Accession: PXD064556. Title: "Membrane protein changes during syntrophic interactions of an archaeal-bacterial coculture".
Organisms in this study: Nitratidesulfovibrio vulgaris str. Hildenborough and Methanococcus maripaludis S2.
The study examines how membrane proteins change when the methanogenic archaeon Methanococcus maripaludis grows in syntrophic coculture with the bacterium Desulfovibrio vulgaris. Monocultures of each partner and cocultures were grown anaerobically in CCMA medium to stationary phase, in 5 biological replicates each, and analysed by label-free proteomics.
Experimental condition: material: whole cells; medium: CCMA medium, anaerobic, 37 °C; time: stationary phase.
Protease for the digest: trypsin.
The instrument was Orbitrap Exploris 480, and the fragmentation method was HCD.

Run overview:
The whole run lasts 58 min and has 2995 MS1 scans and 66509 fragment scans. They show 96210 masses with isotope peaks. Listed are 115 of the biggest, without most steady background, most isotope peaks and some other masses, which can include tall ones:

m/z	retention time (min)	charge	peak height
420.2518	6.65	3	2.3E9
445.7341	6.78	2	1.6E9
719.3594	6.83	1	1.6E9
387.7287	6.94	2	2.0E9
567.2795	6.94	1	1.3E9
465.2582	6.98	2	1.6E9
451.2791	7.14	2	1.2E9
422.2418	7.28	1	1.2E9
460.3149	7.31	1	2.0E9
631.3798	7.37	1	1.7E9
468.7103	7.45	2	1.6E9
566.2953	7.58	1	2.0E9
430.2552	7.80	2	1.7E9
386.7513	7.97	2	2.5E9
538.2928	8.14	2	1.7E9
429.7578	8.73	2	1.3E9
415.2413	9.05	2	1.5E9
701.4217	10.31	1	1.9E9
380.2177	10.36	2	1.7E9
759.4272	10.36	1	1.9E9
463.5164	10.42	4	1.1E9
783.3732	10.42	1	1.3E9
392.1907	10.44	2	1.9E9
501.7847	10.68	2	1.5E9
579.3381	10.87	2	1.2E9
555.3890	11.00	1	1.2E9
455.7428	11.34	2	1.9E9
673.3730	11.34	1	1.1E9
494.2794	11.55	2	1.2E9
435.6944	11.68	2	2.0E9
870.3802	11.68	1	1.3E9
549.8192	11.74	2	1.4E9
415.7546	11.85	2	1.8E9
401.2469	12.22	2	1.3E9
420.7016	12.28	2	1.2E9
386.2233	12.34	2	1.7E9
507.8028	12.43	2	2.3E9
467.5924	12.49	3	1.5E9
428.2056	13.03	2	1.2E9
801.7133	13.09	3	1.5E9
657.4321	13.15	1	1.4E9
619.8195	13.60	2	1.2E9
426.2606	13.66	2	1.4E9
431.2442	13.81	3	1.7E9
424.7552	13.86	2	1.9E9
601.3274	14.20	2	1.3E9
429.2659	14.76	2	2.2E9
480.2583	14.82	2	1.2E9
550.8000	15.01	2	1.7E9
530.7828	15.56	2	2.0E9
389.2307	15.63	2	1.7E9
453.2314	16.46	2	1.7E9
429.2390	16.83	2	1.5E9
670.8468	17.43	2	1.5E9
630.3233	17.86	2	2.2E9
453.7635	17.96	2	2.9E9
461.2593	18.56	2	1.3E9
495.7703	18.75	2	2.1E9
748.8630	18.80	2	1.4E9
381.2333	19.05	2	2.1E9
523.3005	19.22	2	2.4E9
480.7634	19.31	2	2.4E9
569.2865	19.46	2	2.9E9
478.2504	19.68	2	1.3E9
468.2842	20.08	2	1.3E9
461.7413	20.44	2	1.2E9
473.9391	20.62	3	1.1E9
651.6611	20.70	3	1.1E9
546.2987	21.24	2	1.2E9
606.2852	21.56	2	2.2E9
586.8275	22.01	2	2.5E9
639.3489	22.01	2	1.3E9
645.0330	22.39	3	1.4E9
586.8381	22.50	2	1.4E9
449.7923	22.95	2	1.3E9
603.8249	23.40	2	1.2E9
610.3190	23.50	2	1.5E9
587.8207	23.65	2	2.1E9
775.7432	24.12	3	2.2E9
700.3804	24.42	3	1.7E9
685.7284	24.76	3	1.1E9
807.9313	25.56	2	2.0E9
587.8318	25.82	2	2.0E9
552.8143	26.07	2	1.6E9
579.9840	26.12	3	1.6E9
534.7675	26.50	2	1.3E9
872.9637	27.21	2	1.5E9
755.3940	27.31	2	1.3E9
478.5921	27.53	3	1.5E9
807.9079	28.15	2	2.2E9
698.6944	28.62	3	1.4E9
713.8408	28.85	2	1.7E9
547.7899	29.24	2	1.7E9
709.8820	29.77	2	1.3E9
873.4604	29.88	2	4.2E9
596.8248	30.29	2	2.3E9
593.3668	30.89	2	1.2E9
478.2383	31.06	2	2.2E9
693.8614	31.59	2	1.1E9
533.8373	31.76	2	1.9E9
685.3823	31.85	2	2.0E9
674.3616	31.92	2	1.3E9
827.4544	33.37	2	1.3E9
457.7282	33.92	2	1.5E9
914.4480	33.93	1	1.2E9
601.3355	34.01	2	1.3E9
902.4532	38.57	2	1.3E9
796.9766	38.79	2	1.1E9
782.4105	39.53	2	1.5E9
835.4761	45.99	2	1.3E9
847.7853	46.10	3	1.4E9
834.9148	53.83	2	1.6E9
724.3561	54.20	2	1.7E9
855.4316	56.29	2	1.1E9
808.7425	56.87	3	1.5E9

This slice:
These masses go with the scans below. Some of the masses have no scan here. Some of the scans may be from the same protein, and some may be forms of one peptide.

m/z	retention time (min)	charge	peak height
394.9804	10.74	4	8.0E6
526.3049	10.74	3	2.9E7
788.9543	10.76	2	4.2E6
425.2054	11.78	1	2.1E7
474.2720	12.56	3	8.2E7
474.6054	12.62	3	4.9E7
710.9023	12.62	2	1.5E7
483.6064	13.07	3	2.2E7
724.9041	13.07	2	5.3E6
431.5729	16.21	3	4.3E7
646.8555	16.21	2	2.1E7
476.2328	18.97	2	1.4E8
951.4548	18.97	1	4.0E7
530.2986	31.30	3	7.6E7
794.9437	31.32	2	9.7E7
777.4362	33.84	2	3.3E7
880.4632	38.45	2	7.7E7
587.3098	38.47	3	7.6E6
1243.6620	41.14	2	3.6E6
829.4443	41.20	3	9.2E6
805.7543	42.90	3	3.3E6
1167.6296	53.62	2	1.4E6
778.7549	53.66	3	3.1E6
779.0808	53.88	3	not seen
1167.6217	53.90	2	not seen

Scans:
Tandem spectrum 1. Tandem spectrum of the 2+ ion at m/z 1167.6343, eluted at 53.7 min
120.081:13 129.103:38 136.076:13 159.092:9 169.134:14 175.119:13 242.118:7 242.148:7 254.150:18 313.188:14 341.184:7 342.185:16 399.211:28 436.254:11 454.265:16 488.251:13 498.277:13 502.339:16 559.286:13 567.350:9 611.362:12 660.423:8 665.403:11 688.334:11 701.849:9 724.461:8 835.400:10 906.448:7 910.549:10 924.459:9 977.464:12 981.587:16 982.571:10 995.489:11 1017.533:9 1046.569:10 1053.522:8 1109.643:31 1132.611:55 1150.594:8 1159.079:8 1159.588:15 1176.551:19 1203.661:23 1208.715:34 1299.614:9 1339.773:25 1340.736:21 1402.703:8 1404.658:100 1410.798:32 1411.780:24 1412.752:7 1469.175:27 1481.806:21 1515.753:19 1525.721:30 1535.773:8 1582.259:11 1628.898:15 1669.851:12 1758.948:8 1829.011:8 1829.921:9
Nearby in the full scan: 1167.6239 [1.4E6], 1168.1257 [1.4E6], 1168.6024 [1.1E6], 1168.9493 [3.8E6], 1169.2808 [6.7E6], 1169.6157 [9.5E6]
Ranked matches:
#1 ATVYAAEFAAMVQASVLLVHSR | 90%
Labelled peaks:
imm(F)	120.081
imm(Y)	136.076
y1	175.119
b3-H2O	254.150
y3	399.211
b5-H2O	488.251
y4	498.277
b6-H2O	559.286
y5	611.362
b7-H2O	688.334
b8-H2O	835.400
b9-H2O	906.448
y8	910.549
b9	924.459
b10-H2O	977.464
y9	981.587
b10	995.489
y10	1109.643
y11	1208.715
y12	1339.773
y13	1410.798
y14	1481.806
y15	1628.898

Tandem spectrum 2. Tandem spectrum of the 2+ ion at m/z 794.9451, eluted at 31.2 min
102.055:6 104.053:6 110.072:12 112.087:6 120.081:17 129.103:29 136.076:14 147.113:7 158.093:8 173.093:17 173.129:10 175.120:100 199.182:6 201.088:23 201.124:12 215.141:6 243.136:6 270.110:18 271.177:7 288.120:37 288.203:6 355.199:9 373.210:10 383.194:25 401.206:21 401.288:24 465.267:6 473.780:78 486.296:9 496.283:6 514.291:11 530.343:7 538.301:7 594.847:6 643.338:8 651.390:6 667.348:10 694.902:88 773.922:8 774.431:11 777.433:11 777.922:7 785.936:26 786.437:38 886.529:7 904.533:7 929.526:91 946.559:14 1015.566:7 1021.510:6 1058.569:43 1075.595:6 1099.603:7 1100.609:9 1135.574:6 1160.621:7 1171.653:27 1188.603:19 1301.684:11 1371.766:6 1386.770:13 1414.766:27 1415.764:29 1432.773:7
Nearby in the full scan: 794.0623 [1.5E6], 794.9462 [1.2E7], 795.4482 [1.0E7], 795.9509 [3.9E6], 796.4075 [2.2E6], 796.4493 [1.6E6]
Ranked matches:
#1 AESLLEPYREILR | 99%
Labelled peaks:
imm(E)	102.055
imm(R-NH3)	112.087
imm(Y)	136.076
y1-NH3	158.093
a2	173.093
int(SL-CO)	173.129
y1	175.120
b2	201.088
int(SL)	201.124
int(LE-CO)	215.141
int(LE)	243.136
b3-H2O	270.110
y2-NH3	271.177
b3	288.120
y2	288.203
a4	373.210
b4-H2O	383.194
b4	401.206
y3	401.288
y7-NH3(2+)	465.267
y7(2+)	473.780
a5	486.296
b5-H2O	496.283
b5	514.291
y8(2+)	538.301
y9(2+)	594.847
b6	643.338
y10(2+)	651.390
y11(2+)	694.902
precursor-H2O(2+)	785.936
precursor-NH3(2+)	786.437
y7-NH3	929.526
y7	946.559
y8-NH3	1058.569
y8	1075.595
y9-NH3	1171.653
b10	1188.603
b11	1301.684
y11-NH3	1371.766
a12	1386.770
b12	1414.766
b12+i	1415.764

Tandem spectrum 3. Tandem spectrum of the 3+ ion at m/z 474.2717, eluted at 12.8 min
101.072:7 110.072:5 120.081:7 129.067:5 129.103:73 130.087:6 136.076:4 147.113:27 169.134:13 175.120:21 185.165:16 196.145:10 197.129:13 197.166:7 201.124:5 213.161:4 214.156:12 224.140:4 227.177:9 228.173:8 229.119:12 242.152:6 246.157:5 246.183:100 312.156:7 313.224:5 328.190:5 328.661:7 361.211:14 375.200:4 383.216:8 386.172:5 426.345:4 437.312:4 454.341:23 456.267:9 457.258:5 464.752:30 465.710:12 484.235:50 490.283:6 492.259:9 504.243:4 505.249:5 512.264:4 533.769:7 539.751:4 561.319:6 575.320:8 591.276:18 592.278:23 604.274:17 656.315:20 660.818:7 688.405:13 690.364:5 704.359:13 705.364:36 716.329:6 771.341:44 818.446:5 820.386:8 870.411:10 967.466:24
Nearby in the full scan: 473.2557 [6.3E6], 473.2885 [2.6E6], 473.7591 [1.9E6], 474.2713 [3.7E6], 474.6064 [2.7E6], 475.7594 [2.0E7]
Ranked matches:
#1 KILVPVDGSEHAR | 99%
Labelled peaks:
imm(H)	110.072
b3-H2O(2+)	169.134
y1	175.120
y2	246.157
int(PVD)	312.156
y6(2+)	328.661
y3	383.216
y7(2+)	386.172
a4	426.345
b4-NH3	437.312
b4	454.341
y9(2+)	484.235
y4	512.264
y10(2+)	533.769
y6	656.315
y7	771.341
y8	870.411
y9	967.466
Another precursor seems to contribute: QILSEEAR, 2+, precursor 473.26. Ions: b2 242.152, y3 375.200, y4 504.243, y5 591.276, y6 704.359

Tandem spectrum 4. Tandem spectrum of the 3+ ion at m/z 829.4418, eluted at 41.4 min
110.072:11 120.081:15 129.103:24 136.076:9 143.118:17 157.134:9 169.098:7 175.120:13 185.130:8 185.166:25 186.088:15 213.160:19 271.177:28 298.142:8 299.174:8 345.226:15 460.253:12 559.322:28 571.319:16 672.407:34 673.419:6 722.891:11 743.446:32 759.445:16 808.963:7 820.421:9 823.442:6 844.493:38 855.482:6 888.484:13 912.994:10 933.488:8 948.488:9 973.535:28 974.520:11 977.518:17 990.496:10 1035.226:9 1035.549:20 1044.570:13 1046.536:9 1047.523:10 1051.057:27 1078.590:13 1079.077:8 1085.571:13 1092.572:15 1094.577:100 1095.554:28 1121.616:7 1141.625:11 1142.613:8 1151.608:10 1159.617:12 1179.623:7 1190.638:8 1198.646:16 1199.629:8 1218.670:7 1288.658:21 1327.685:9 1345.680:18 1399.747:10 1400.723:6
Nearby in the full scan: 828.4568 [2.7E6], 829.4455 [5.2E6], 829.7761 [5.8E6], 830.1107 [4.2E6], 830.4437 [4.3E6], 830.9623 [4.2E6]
Ranked matches:
#1 GAGISFEDRILEGPAETAIVDAVR | 99%
Labelled peaks:
imm(F)	120.081
int(AI-CO)	157.134
int(PA)	169.098
y1	175.120
int(AI)	185.130
int(IV-CO)	185.166
b3	186.088
int(IV)	213.160
a4	271.177
int(PAE)	298.142
b4	299.174
y3	345.226
y4	460.253
y5	559.322
y11(2+)	571.319
y6	672.407
y7	743.446
precursor-H2O(3+)	823.442
y8	844.493
y16(2+)	855.482
y17(2+)	912.994
y9	973.535
y18(2+)	977.518
y10	1044.570
b10	1046.536
y19(2+)	1051.057
y20-H2O(2+)	1085.571
y20(2+)	1094.577
y11	1141.625
b11	1159.617
y22(2+)	1179.623
y12	1198.646
b12	1288.658
y13	1327.685
b13	1345.680

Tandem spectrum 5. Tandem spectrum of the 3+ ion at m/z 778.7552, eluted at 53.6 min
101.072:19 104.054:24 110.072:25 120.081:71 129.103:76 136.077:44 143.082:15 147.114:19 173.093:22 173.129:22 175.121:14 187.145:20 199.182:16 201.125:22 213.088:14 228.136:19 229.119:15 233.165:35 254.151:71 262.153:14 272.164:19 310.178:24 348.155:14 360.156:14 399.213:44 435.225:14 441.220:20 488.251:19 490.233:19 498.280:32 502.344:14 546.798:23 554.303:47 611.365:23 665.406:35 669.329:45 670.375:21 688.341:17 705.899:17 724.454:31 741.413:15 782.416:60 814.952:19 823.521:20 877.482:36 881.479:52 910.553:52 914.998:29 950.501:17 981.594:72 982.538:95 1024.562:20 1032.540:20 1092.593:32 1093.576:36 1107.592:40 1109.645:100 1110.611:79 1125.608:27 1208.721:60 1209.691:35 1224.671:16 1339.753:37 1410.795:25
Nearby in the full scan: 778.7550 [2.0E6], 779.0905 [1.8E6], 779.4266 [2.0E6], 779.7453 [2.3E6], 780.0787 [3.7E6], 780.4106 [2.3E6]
Same neutral mass as scan 1, at another charge and at about the same time. The peaks in common include scan 1's y4, y5, y8, y9, y10, y11, y12 and y13.
Ranked matches:
#1 ATVYAAEFAAMVQASVLLVHSR | 99%
Labelled peaks:
imm(Q)	101.072
imm(M)	104.054
imm(H)	110.072
imm(F)	120.081
imm(Y)	136.077
int(AA)	143.082
b2	173.093
int(TV-CO)	173.129
y1	175.121
int(TV)	201.125
int(VQ)	228.136
b3-H2O	254.151
y2	262.153
b3	272.164
int(AEF)	348.155
y3	399.213
b4	435.225
b5-H2O	488.251
y4	498.280
y5	611.365
y12(2+)	670.375
b7-H2O	688.341
y13(2+)	705.899
y6	724.454
y14(2+)	741.413
y15(2+)	814.952
y7	823.521
y8	910.553
y17(2+)	914.998
y18(2+)	950.501
y9	981.594
y10	1109.645
y11	1208.721
y12	1339.753
y13	1410.795

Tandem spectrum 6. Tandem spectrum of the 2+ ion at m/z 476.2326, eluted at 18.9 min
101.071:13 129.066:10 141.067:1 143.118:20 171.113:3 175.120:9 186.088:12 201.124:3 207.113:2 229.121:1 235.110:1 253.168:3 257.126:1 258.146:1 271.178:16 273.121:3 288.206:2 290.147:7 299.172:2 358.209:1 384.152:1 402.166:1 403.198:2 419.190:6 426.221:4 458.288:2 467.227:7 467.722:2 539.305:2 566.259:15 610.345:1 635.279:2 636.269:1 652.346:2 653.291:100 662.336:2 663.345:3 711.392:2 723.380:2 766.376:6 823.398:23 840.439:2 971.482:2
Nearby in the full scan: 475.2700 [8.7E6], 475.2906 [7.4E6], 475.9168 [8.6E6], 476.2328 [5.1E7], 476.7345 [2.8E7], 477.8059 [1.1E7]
Relative to scan 4, the neutral mass is about 1534.85 Da lighter. Shared peaks include that scan's b3, b4 and y1.
Ranked matches:
#1 GAGISFEDR | 99%
Labelled peaks:
a2	101.071
b2	129.066
int(GI-CO)	143.118
int(GI)	171.113
y1	175.120
b3	186.088
int(IS)	201.124
int(SF-CO)	207.113
int(SF)	235.110
int(GIS)	258.146
a4	271.178
y2-NH3	273.121
y2	290.147
b4	299.172
y3-NH3	402.166
y7-H2O(2+)	403.198
y3	419.190
precursor-H2O(2+)	467.227
precursor-NH3(2+)	467.722
y4	566.259
y5-H2O	635.279
y5-NH3	636.269
y5	653.291
y6	766.376
y7	823.398
Another precursor seems to contribute: AGQVVMETALGGHR, 3+, precursor 475.92. Ions: b3 257.126, y4 426.221, y5 539.305, y6 610.345, y7 711.392, y8 840.439, y9 971.482

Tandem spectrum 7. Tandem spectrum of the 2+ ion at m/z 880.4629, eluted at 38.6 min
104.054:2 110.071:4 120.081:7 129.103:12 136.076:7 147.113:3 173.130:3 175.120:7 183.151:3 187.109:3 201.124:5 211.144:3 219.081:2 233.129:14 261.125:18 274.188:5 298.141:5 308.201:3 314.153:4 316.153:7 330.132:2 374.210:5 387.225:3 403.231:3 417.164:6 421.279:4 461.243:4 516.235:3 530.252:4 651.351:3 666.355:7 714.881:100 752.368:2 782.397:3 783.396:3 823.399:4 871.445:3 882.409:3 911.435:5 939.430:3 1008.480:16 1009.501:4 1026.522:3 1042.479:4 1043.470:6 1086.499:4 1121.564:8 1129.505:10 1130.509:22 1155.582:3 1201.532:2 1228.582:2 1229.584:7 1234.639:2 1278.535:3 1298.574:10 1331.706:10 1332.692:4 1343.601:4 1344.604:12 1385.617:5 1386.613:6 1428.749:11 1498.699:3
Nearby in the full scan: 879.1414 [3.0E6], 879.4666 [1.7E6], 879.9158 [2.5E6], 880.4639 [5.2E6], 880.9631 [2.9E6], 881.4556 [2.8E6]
Ranked matches:
#1 MSIPPLLGQAAYDEVR | 99%
Labelled peaks:
imm(M)	104.054
imm(Y)	136.076
y1	175.120
int(IP-CO)	183.151
int(IP)	211.144
b2	219.081
y2	274.188
int(IPP)	308.201
b3-H2O	314.153
y3	403.231
y12(2+)	666.355
y13(2+)	714.881
y6	752.368
y7	823.399
y9	1008.480
y10	1121.564
y11	1234.639
y12	1331.706
y13	1428.749
Another precursor seems to contribute: ISDVDVSMEMTEFVR, 2+, precursor 879.41. Ions: b2 201.124, b3 316.153, b5 530.252, y5 651.351, y7 911.435, y8 1042.479, y9 1129.505, y10 1228.582, y11 1343.601

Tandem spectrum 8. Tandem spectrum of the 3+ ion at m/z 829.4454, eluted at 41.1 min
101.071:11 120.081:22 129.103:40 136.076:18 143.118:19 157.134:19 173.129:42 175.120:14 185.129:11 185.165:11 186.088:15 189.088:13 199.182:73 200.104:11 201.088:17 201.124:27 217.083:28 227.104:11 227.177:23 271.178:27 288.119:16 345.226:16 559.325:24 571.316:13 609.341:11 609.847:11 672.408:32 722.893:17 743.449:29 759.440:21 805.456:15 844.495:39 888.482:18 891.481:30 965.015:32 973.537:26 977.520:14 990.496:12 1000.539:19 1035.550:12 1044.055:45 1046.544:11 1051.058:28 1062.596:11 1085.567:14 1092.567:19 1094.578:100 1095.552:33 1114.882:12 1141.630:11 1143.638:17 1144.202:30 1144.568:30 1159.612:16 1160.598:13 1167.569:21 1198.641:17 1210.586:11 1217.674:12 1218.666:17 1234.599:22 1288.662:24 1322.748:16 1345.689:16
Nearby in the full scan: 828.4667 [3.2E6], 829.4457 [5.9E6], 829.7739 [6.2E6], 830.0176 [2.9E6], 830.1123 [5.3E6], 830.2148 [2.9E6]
Same precursor as scan 4 and at about the same time. The peaks in common include that scan's y8, y9, y11, y11(2+), y12, y18(2+), y19(2+) and y20(2+).
Ranked matches:
#1 GAGISFEDRILEGPAETAIVDAVR | 90%
Labelled peaks:
a2	101.071
imm(F)	120.081
y1	175.120
b3	186.088
y3	345.226
y5	559.325
y11(2+)	571.316
y6	672.408
y7	743.449
y8	844.495
y9	973.537
y18(2+)	977.520
b10	1046.544
y19(2+)	1051.058
y20-H2O(2+)	1085.567
y20(2+)	1094.578
y11	1141.630
b11	1159.612
y12	1198.641
b12	1288.662
b13	1345.689

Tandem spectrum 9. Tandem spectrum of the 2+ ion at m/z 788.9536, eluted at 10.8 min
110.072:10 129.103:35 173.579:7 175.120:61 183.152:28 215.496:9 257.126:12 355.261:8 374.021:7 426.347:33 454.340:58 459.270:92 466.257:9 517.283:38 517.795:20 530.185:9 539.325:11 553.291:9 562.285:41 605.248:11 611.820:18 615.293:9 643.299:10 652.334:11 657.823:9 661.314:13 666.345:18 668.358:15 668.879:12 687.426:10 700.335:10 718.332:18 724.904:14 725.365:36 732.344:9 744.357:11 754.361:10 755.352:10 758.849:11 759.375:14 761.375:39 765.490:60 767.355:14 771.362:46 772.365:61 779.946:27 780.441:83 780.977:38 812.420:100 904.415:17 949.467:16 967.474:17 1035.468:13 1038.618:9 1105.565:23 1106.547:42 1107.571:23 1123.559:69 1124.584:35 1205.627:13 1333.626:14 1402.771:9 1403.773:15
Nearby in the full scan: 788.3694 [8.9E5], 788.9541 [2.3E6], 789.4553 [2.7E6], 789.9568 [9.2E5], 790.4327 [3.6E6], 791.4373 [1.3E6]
Against scan 3, the neutral mass is about 156.10 Da heavier. Shared peaks include that scan's b4 and y1. Shifted by that mass, divided by the ion's charge: scan 3's y4 to 668.358 (y5 here), y6 to 812.420 (y7 here), y9 to 1123.559 (y10 here), y9(2+) to 562.285 (y10(2+) here), y10(2+) to 611.820 (y11(2+) here).
Ranked matches:
#1 KILVPVDGSEHARR | 99%
Labelled peaks:
imm(H)	110.072
y1	175.120
a4	426.347
b4	454.340
y10(2+)	562.285
y11(2+)	611.820
y5	668.358
y13(2+)	724.904
b7	765.490
precursor-H2O(2+)	779.946
precursor-NH3(2+)	780.441
y7	812.420
y10-NH3	1106.547
y10	1123.559
b13	1402.771

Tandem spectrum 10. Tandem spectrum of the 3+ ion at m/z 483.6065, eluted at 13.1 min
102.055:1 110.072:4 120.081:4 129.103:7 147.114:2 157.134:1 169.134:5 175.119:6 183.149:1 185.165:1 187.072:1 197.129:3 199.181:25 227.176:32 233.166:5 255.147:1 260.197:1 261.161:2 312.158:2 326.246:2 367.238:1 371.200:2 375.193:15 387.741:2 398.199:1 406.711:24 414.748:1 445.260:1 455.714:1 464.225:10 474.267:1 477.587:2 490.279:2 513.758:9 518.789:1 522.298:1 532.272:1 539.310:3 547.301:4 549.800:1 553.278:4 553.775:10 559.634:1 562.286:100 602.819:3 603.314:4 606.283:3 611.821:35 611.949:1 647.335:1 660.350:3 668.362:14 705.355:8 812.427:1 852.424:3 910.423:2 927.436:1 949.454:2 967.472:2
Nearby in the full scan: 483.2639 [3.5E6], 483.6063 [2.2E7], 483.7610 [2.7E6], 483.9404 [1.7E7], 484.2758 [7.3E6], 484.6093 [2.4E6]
Compared with scan 9, the neutral mass is about 128.09 Da lighter. Recurring here: that scan's y1, y5, y10(2+) and y11(2+). Shifted by that mass: scan 9's b4 to 326.246 (b3 here).
Ranked matches:
#1 ILVPVDGSEHARR | 99%
Labelled peaks:
imm(E)	102.055
imm(H)	110.072
int(VP-CO)	169.134
y1	175.119
int(VP)	197.129
a2	199.181
b2	227.176
int(PVD)	312.158
b3	326.246
y10(3+)	375.193
y7-NH3(2+)	398.199
y7(2+)	406.711
y8-NH3(2+)	455.714
y8(2+)	464.225
y9(2+)	513.758
y10-H2O(2+)	553.278
y10-NH3(2+)	553.775
y10(2+)	562.286
y11-H2O(2+)	602.819
y11-NH3(2+)	603.314
y11(2+)	611.821
y5	668.362
y8-NH3	910.423
y8	927.436

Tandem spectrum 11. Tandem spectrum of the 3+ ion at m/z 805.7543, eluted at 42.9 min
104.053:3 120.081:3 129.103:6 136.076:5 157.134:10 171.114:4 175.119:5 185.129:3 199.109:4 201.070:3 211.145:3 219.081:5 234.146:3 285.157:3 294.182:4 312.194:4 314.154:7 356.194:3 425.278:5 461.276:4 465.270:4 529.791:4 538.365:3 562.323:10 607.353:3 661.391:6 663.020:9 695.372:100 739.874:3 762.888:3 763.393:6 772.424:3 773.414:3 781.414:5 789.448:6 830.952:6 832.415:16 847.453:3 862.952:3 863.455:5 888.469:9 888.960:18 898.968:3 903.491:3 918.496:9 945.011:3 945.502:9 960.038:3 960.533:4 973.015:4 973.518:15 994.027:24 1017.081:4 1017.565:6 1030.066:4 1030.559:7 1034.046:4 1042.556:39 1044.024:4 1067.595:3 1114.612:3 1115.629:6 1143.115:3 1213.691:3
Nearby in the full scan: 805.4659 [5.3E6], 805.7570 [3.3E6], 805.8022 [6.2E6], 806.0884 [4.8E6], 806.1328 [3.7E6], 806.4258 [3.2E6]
Against scan 7, this peptide measures about 655.33 Da heavier. Shared peaks include that scan's b2 and y1. Shifted by that mass, divided by the ion's charge: scan 7's y12(2+) to 994.027 (y18(2+) here), y13(2+) to 1042.556 (y19(2+) here).
Ranked matches:
#1 MSIPPLLGQAAYDEVRNSLNAR | 90%
Labelled peaks:
imm(M)	104.053
imm(Y)	136.076
y1	175.119
b2-H2O	201.070
b2	219.081
b3-H2O	314.154
y8(2+)	465.270
y9(2+)	529.791
y19(3+)	695.372
y13(2+)	739.874
y15(2+)	832.415
y16(2+)	888.960
y17(2+)	945.502
y18(2+)	994.027
y19-NH3(2+)	1034.046
y19(2+)	1042.556

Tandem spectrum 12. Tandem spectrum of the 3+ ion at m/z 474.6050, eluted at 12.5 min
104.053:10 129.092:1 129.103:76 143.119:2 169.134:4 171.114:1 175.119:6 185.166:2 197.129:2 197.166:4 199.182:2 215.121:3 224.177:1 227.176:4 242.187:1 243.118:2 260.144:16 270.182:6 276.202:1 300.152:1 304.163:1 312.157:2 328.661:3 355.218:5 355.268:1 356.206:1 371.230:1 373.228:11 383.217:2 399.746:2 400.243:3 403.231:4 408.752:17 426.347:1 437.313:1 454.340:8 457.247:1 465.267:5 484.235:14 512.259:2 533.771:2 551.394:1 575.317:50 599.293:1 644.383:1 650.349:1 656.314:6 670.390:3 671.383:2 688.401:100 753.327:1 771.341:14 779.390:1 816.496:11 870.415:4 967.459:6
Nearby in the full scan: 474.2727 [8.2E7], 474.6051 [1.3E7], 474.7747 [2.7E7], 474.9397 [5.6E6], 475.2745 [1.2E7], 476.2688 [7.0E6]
Ranked matches:
#1 KILVPVDGSEHAR at M+1 | 99%
Labelled peaks:
b3-H2O(2+)	169.134
y1	175.119
b2-H2O	224.177
b2	242.187
b5(2+)	276.202
y5(2+)	300.152
y6(2+)	328.661
b3	355.268
y3	383.217
a4	426.347
b4-NH3	437.313
b4	454.340
y9(2+)	484.235
y4	512.259
y10(2+)	533.771
b5	551.394
y5	599.293
y6	656.314
y7-H2O	753.327
y7	771.341
y8	870.415
y9	967.459

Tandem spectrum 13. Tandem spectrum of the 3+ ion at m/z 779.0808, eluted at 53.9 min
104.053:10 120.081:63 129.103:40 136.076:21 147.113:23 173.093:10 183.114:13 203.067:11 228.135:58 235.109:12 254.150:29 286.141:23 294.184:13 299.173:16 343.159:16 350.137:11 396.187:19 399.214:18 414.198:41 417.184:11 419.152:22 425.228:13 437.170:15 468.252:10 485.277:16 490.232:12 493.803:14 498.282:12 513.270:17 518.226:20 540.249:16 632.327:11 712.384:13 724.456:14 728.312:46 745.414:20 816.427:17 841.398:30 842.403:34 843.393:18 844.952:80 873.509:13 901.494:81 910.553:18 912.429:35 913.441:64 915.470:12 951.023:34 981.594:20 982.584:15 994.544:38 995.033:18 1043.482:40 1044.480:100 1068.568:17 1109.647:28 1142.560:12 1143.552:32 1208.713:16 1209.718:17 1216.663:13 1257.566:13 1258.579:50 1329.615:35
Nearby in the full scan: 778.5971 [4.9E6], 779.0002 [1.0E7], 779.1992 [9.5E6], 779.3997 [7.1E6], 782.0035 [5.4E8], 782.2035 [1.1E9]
Ranked matches:
#1 ATVYAAEFAAMVQASVLLVHSR at M+1 | 40%
#2 ATVYAAEFAAMVQ(deam)ASVLLVHSR | 10%
Labelled peaks, taking the likeliest candidate:
imm(M)	104.053
imm(F)	120.081
imm(Y)	136.076
b2	173.093
b3-H2O	254.150
y3	399.214
y4	498.282
y6	724.456
y8	910.553
y9	981.594
y10	1109.647
y11	1208.713
y11+i	1209.718

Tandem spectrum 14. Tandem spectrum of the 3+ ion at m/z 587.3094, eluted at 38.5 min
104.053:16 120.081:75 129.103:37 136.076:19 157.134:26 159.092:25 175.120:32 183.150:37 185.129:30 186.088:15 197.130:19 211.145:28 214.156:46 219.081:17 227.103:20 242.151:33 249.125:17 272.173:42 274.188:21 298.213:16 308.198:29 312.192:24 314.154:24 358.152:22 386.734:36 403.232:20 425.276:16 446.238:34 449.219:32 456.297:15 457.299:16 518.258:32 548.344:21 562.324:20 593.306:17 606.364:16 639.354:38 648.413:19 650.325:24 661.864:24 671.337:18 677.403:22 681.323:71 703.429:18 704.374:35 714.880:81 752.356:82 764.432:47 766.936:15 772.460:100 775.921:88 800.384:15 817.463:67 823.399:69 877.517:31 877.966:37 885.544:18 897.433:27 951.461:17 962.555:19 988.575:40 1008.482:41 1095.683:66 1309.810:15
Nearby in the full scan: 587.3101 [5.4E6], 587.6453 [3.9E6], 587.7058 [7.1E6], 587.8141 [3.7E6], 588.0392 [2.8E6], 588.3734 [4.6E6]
The same neutral mass as scan 7, at another charge and at about the same time. Recurring here: scan 7's b2, y1, y2, y3, y6, y7, y9 and y13(2+).
Ranked matches:
#1 MSIPPLLGQAAYDEVR | 99%
Labelled peaks:
imm(M)	104.053
imm(Y)	136.076
y1	175.120
b2	219.081
y2	274.188
int(IPP)	308.198
b3-H2O	314.154
y3	403.232
y4	518.258
int(PPLLGQ)	606.364
b6	639.354
y5	681.323
y13(2+)	714.880
y6	752.356
y7	823.399
y8	951.461
y9	1008.482
Another precursor seems to contribute: QLPITLPILPIASEKK, 3+, precursor 587.71. Ions: b2 242.151, y5 562.324, y7 772.460, y8 885.544, y10 1095.683, y12 1309.810

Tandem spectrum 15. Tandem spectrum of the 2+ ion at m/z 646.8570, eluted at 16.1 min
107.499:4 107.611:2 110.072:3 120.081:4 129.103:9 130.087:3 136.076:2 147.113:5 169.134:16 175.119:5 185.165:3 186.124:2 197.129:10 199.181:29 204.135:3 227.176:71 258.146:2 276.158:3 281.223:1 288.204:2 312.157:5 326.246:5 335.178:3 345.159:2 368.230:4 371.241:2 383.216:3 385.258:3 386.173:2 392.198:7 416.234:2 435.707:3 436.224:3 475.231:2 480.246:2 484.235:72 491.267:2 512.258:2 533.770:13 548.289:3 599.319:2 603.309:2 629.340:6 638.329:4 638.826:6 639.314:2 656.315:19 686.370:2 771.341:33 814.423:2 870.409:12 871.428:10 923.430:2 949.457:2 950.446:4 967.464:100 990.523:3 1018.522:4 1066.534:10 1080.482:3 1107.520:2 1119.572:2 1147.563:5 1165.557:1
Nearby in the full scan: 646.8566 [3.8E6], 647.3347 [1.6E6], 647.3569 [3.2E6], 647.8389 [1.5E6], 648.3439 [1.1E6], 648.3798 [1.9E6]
Relative to scan 3, this peptide measures about 128.09 Da lighter. The peaks in common include that scan's y4, y6, y7, y7(2+), y8, y9, y9(2+) and y10(2+). Shifted by that mass: that scan's b4 to 326.246 (b3 here).
Ranked matches:
#1 ILVPVDGSEHAR | 99%
Labelled peaks:
imm(H)	110.072
int(VP-CO)	169.134
y1	175.119
int(VP)	197.129
a2	199.181
b2	227.176
int(PVD)	312.157
b3	326.246
y3	383.216
y7(2+)	386.173
y8(2+)	435.707
y9-H2O(2+)	475.231
y9(2+)	484.235
y4	512.258
y10(2+)	533.770
y6	656.315
y7	771.341
y8	870.409
y9-H2O	949.457
y9	967.464
y10	1066.534

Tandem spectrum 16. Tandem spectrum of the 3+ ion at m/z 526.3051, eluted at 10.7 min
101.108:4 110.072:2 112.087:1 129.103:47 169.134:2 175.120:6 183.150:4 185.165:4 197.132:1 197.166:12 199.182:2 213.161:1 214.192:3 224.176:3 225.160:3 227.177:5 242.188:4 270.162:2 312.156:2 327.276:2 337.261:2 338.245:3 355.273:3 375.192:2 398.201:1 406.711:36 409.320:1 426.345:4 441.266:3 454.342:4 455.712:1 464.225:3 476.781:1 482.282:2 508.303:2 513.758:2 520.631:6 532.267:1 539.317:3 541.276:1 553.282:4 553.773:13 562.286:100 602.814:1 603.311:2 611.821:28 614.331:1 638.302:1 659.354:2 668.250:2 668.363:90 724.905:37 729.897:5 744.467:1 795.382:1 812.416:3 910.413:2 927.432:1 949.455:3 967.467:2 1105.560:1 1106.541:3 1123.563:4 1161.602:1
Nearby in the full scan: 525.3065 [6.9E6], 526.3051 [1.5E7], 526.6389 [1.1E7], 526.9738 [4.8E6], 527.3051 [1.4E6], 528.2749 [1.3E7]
The same neutral mass as scan 9, at another charge and at about the same time. Recurring here: that scan's b4, y1, y5, y7, y10, y10(2+), y11(2+) and y13(2+).
Ranked matches:
#1 KILVPVDGSEHARR | 99%
Labelled peaks:
a1	101.108
imm(H)	110.072
imm(R-NH3)	112.087
b3-H2O(2+)	169.134
y1	175.120
int(LV-CO)	185.165
int(IL-CO)	199.182
int(LV)	213.161
a2	214.192
b2-H2O	224.176
b2-NH3	225.160
int(IL)	227.177
b2	242.188
y4(2+)	270.162
int(PVD)	312.156
a3	327.276
b3-H2O	337.261
b3-NH3	338.245
b3	355.273
y7-NH3(2+)	398.201
y7(2+)	406.711
a4	426.345
b4	454.342
y8-NH3(2+)	455.712
y8(2+)	464.225
y9(2+)	513.758
precursor-NH3(3+)	520.631
y4	539.317
y10-H2O(2+)	553.282
y10-NH3(2+)	553.773
y10(2+)	562.286
y11-H2O(2+)	602.814
y11-NH3(2+)	603.311
y11(2+)	611.821
y12-H2O(2+)	659.354
y5	668.363
y13(2+)	724.905
y7-NH3	795.382
y7	812.416
y8-NH3	910.413
y10-H2O	1105.560
y10-NH3	1106.541
y10	1123.563

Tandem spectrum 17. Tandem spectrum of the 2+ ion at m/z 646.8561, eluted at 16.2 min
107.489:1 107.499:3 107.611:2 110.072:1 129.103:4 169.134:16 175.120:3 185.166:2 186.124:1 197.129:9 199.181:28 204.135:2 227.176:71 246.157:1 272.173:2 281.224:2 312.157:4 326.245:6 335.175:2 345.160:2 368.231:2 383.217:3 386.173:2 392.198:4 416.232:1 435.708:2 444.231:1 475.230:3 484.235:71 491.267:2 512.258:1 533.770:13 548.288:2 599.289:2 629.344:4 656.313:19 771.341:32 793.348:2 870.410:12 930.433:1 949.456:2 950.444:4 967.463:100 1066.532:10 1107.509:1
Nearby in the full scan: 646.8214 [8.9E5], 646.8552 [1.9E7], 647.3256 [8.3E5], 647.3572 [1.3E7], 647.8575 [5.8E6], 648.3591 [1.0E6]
The same precursor as scan 15 and at about the same time. Recurring here: scan 15's y7, y7(2+), y8, y8(2+), y9, y9(2+), y10 and y10(2+).
Ranked matches:
#1 ILVPVDGSEHAR | 99%
Labelled peaks:
imm(H)	110.072
int(VP-CO)	169.134
y1	175.120
int(VP)	197.129
a2	199.181
b2	227.176
y2	246.157
int(PVD)	312.157
b3	326.245
y3	383.217
y7(2+)	386.173
y8(2+)	435.708
y9-H2O(2+)	475.230
y9(2+)	484.235
y4	512.258
y10(2+)	533.770
y5	599.289
y6	656.313
y7	771.341
y8	870.410
y9-H2O	949.456
y9-NH3	950.444
y9	967.463
y10	1066.532

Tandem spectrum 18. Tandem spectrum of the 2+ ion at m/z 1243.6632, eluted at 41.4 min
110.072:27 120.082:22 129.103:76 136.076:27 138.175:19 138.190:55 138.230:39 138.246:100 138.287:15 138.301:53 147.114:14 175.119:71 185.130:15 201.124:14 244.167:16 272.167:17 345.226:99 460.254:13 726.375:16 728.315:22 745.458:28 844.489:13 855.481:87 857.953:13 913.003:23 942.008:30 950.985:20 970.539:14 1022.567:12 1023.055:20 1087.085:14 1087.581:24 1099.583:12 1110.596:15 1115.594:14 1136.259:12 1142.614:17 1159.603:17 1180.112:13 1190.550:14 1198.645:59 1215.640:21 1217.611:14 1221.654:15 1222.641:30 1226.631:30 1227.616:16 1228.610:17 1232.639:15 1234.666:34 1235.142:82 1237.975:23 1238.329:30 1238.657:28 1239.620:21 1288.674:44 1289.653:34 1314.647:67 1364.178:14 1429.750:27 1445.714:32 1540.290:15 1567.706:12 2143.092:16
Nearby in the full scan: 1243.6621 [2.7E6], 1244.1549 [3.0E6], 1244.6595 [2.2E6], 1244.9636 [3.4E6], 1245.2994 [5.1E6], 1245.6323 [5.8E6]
Same neutral mass as scan 8, in a different charge state and at about the same time. Recurring here: scan 8's b11, b12, y1, y3, y8 and y12.
Ranked matches:
#1 GAGISFEDRILEGPAETAIVDAVR | 90%
Labelled peaks:
imm(F)	120.082
y1	175.119
y3	345.226
y4	460.254
y8	844.489
y16(2+)	855.481
y17(2+)	913.003
y21-NH3(2+)	1142.614
b11	1159.603
y12	1198.645
precursor-H2O(2+)	1234.666
precursor-NH3(2+)	1235.142
b12	1288.674

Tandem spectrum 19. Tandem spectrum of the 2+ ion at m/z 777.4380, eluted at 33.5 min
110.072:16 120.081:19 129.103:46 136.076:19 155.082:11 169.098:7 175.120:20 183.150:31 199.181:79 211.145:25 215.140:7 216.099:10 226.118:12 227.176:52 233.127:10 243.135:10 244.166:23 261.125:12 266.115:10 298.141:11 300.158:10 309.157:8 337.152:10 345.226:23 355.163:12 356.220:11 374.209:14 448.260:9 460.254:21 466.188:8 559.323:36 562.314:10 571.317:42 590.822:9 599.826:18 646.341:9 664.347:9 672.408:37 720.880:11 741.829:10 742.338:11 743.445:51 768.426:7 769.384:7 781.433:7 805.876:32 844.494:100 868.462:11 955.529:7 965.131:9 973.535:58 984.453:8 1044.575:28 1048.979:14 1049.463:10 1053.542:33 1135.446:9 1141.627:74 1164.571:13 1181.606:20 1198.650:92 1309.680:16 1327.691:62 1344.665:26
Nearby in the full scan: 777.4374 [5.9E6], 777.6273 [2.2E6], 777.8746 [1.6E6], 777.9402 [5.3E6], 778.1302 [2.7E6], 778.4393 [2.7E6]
Relative to scan 4, the neutral mass is about 932.44 Da lighter. The peaks in common include scan 4's y7, y8, y9, y10, y11, y11(2+), y12 and y13. Moved by the same mass: scan 4's b11 to 227.176 (b2 here), b12 to 356.220 (b3 here).
Ranked matches:
#1 ILEGPAETAIVDAVR | 99%
Labelled peaks:
int(GP)	155.082
int(PA)	169.098
y1	175.120
a2	199.181
int(LE-CO)	215.140
int(GPA)	226.118
b2	227.176
int(LE)	243.135
int(PAE)	298.141
int(LEG)	300.158
y3	345.226
int(EGPA)	355.163
b3	356.220
y4	460.254
y5	559.323
y11-H2O(2+)	562.314
y11(2+)	571.317
y12-H2O(2+)	590.822
y12(2+)	599.826
y13(2+)	664.347
y6	672.408
y7	743.445
precursor-H2O(2+)	768.426
y8	844.494
y9-H2O	955.529
y9	973.535
y10	1044.575
y11	1141.627
y12	1198.650
y13-H2O	1309.680
y13	1327.691

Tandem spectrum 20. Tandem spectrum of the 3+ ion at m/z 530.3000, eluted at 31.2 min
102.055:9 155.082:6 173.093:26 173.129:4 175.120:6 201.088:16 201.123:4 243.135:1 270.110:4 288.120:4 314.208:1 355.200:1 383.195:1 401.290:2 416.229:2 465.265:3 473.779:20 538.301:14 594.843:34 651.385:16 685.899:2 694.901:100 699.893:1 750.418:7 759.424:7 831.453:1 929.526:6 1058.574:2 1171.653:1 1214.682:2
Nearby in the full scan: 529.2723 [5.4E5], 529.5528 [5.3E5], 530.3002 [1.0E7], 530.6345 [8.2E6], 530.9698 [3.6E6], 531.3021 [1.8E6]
The same neutral mass as scan 2, in a different charge state and at about the same time. Recurring here: that scan's b3, y1, y3, y7(2+), y8(2+), y9(2+), y10(2+) and y11(2+).
Ranked matches:
#1 AESLLEPYREILR | 99%
Labelled peaks:
imm(E)	102.055
a2	173.093
int(SL-CO)	173.129
y1	175.120
b2	201.088
int(SL)	201.123
int(LE)	243.135
b3-H2O	270.110
b3	288.120
int(SLL)	314.208
b4-H2O	383.195
y3	401.290
y7-NH3(2+)	465.265
y7(2+)	473.779
y8(2+)	538.301
y9(2+)	594.843
y10(2+)	651.385
y11-H2O(2+)	685.899
y11(2+)	694.901
y12-H2O(2+)	750.418
y12(2+)	759.424
y7-NH3	929.526
y8-NH3	1058.574
y9-NH3	1171.653

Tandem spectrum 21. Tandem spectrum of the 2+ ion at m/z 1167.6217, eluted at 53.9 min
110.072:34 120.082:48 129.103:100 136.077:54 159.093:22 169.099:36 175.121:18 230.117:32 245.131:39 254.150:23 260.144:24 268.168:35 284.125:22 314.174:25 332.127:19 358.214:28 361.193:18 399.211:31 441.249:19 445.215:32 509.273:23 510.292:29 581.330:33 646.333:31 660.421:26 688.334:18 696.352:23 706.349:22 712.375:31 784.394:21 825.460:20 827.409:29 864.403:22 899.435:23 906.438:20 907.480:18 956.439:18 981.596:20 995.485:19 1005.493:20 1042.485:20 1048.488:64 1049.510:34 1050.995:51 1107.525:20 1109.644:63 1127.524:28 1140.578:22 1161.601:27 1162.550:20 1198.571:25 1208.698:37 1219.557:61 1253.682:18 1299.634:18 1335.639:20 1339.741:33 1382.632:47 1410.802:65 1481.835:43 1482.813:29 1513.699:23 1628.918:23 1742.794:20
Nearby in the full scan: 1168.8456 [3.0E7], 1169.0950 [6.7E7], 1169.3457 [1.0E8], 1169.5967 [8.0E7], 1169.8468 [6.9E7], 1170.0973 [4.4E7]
Same neutral mass as scan 5, at another charge and at about the same time. Shared peaks include scan 5's y1, y3, y9, y10, y11, y12 and y13.
Ranked matches:
#1 ATVYAAEFAAMVQASVLLVHSR | 90%
Labelled peaks:
imm(H)	110.072
imm(F)	120.082
imm(Y)	136.077
y1	175.121
b3-H2O	254.150
y3	399.211
b7-H2O	688.334
b7	706.349
b9-H2O	906.438
y9	981.596
b10	995.485
y10	1109.644
y11	1208.698
b13-H2O	1335.639
y12	1339.741
y13	1410.802
y14	1481.835
y15	1628.918

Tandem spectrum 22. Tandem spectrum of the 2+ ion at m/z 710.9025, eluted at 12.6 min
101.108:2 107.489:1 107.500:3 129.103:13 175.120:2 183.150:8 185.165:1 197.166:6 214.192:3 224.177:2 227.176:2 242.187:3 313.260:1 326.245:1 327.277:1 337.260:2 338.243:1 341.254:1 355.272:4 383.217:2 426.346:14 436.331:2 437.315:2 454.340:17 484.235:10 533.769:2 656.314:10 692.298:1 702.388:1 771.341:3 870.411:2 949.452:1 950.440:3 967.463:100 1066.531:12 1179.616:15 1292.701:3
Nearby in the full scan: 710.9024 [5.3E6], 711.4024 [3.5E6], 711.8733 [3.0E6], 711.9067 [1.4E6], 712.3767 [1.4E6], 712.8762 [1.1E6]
The same neutral mass as scan 3, at another charge and at about the same time. Shared peaks include scan 3's y1, y3, y6, y7, y8, y9, y9(2+) and y10(2+).
Ranked matches:
#1 KILVPVDGSEHAR | 99%
Labelled peaks:
a1	101.108
y1	175.120
a2	214.192
b2-H2O	224.177
int(IL)	227.176
b2	242.187
int(ILV)	326.245
a3	327.277
b3-H2O	337.260
b3-NH3	338.243
b3	355.272
y3	383.217
a4	426.346
b4-H2O	436.331
b4-NH3	437.315
b4	454.340
y9(2+)	484.235
y10(2+)	533.769
y6	656.314
precursor-NH3(2+)	702.388
y7	771.341
y8	870.411
y9-H2O	949.452
y9-NH3	950.440
y9	967.463
y10	1066.531
y11	1179.616
y12	1292.701

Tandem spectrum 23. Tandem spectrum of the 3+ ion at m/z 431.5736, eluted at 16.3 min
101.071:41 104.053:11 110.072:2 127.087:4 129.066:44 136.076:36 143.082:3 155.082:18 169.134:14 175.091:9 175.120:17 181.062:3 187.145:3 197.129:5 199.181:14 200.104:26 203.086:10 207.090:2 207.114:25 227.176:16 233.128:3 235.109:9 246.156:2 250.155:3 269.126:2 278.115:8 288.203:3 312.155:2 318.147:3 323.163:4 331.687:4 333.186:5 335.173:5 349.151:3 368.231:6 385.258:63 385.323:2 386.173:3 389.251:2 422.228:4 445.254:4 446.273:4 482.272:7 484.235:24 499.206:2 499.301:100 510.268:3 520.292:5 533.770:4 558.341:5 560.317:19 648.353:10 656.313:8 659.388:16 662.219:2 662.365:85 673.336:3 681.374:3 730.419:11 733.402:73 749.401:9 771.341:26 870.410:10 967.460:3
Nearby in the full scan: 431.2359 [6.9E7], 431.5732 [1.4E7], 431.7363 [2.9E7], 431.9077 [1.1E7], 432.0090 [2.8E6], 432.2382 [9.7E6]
Same neutral mass as scan 15, in a different charge state and at about the same time. The peaks in common include that scan's y1, y6, y7, y7(2+), y8, y9, y9(2+) and y10(2+).
Ranked matches:
#1 ILVPVDGSEHAR | 90%
Labelled peaks:
imm(H)	110.072
y1	175.120
a2	199.181
b2	227.176
y2	246.156
y7(2+)	386.173
y9(2+)	484.235
y10(2+)	533.770
y6	656.313
y7	771.341
y8	870.410
y9	967.460

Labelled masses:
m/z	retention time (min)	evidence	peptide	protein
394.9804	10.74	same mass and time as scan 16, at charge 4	KILVPVDGSEHARR	Universal stress protein family (Q72DN6)
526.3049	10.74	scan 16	KILVPVDGSEHARR	Universal stress protein family (Q72DN6)
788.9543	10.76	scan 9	KILVPVDGSEHARR	Universal stress protein family (Q72DN6)
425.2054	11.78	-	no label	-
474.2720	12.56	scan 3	KILVPVDGSEHAR	Universal stress protein family (Q72DN6)
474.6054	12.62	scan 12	KILVPVDGSEHAR at M+1	Universal stress protein family (Q72DN6)
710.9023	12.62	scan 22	KILVPVDGSEHAR	Universal stress protein family (Q72DN6)
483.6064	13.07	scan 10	ILVPVDGSEHARR	Universal stress protein family (Q72DN6)
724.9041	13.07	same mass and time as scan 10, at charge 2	ILVPVDGSEHARR	Universal stress protein family (Q72DN6)
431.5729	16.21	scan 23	ILVPVDGSEHAR	Universal stress protein family (Q72DN6)
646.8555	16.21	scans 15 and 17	ILVPVDGSEHAR	Universal stress protein family (Q72DN6)
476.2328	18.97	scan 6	GAGISFEDR	Universal stress protein family (Q72DN6)
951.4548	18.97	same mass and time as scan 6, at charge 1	GAGISFEDR	Universal stress protein family (Q72DN6)
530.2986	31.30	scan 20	AESLLEPYREILR	Universal stress protein family (Q72DN6)
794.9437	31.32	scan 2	AESLLEPYREILR	Universal stress protein family (Q72DN6)
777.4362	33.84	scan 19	ILEGPAETAIVDAVR	Universal stress protein family (Q72DN6)
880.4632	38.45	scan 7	MSIPPLLGQAAYDEVR	Universal stress protein family (Q72DN6)
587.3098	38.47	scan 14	MSIPPLLGQAAYDEVR	Universal stress protein family (Q72DN6)
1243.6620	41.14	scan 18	GAGISFEDRILEGPAETAIVDAVR	Universal stress protein family (Q72DN6)
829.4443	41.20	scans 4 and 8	GAGISFEDRILEGPAETAIVDAVR	Universal stress protein family (Q72DN6)
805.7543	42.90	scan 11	MSIPPLLGQAAYDEVRNSLNAR	Universal stress protein family (Q72DN6)
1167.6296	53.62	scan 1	ATVYAAEFAAMVQASVLLVHSR	Universal stress protein family (Q72DN6)
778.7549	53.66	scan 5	ATVYAAEFAAMVQASVLLVHSR	Universal stress protein family (Q72DN6)
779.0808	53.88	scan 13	ATVYAAEFAAMVQASVLLVHSR at M+1 (only a guess)	Universal stress protein family (Q72DN6), if the peptide is right
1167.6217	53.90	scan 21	ATVYAAEFAAMVQASVLLVHSR	Universal stress protein family (Q72DN6)

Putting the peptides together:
- Scans 1, 2, 3, 4, 5, 6, 7, 8, 9, 10, 11, 12, 14, 15, 16, 17, 18, 19, 20, 21, 22 and 23: 11 peptides of Universal stress protein family (DVU_0893, Q72DN6, Nitratidesulfovibrio vulgaris). These scans cover residues 25-119 of its 160 residues. Scan 13 may belong here too.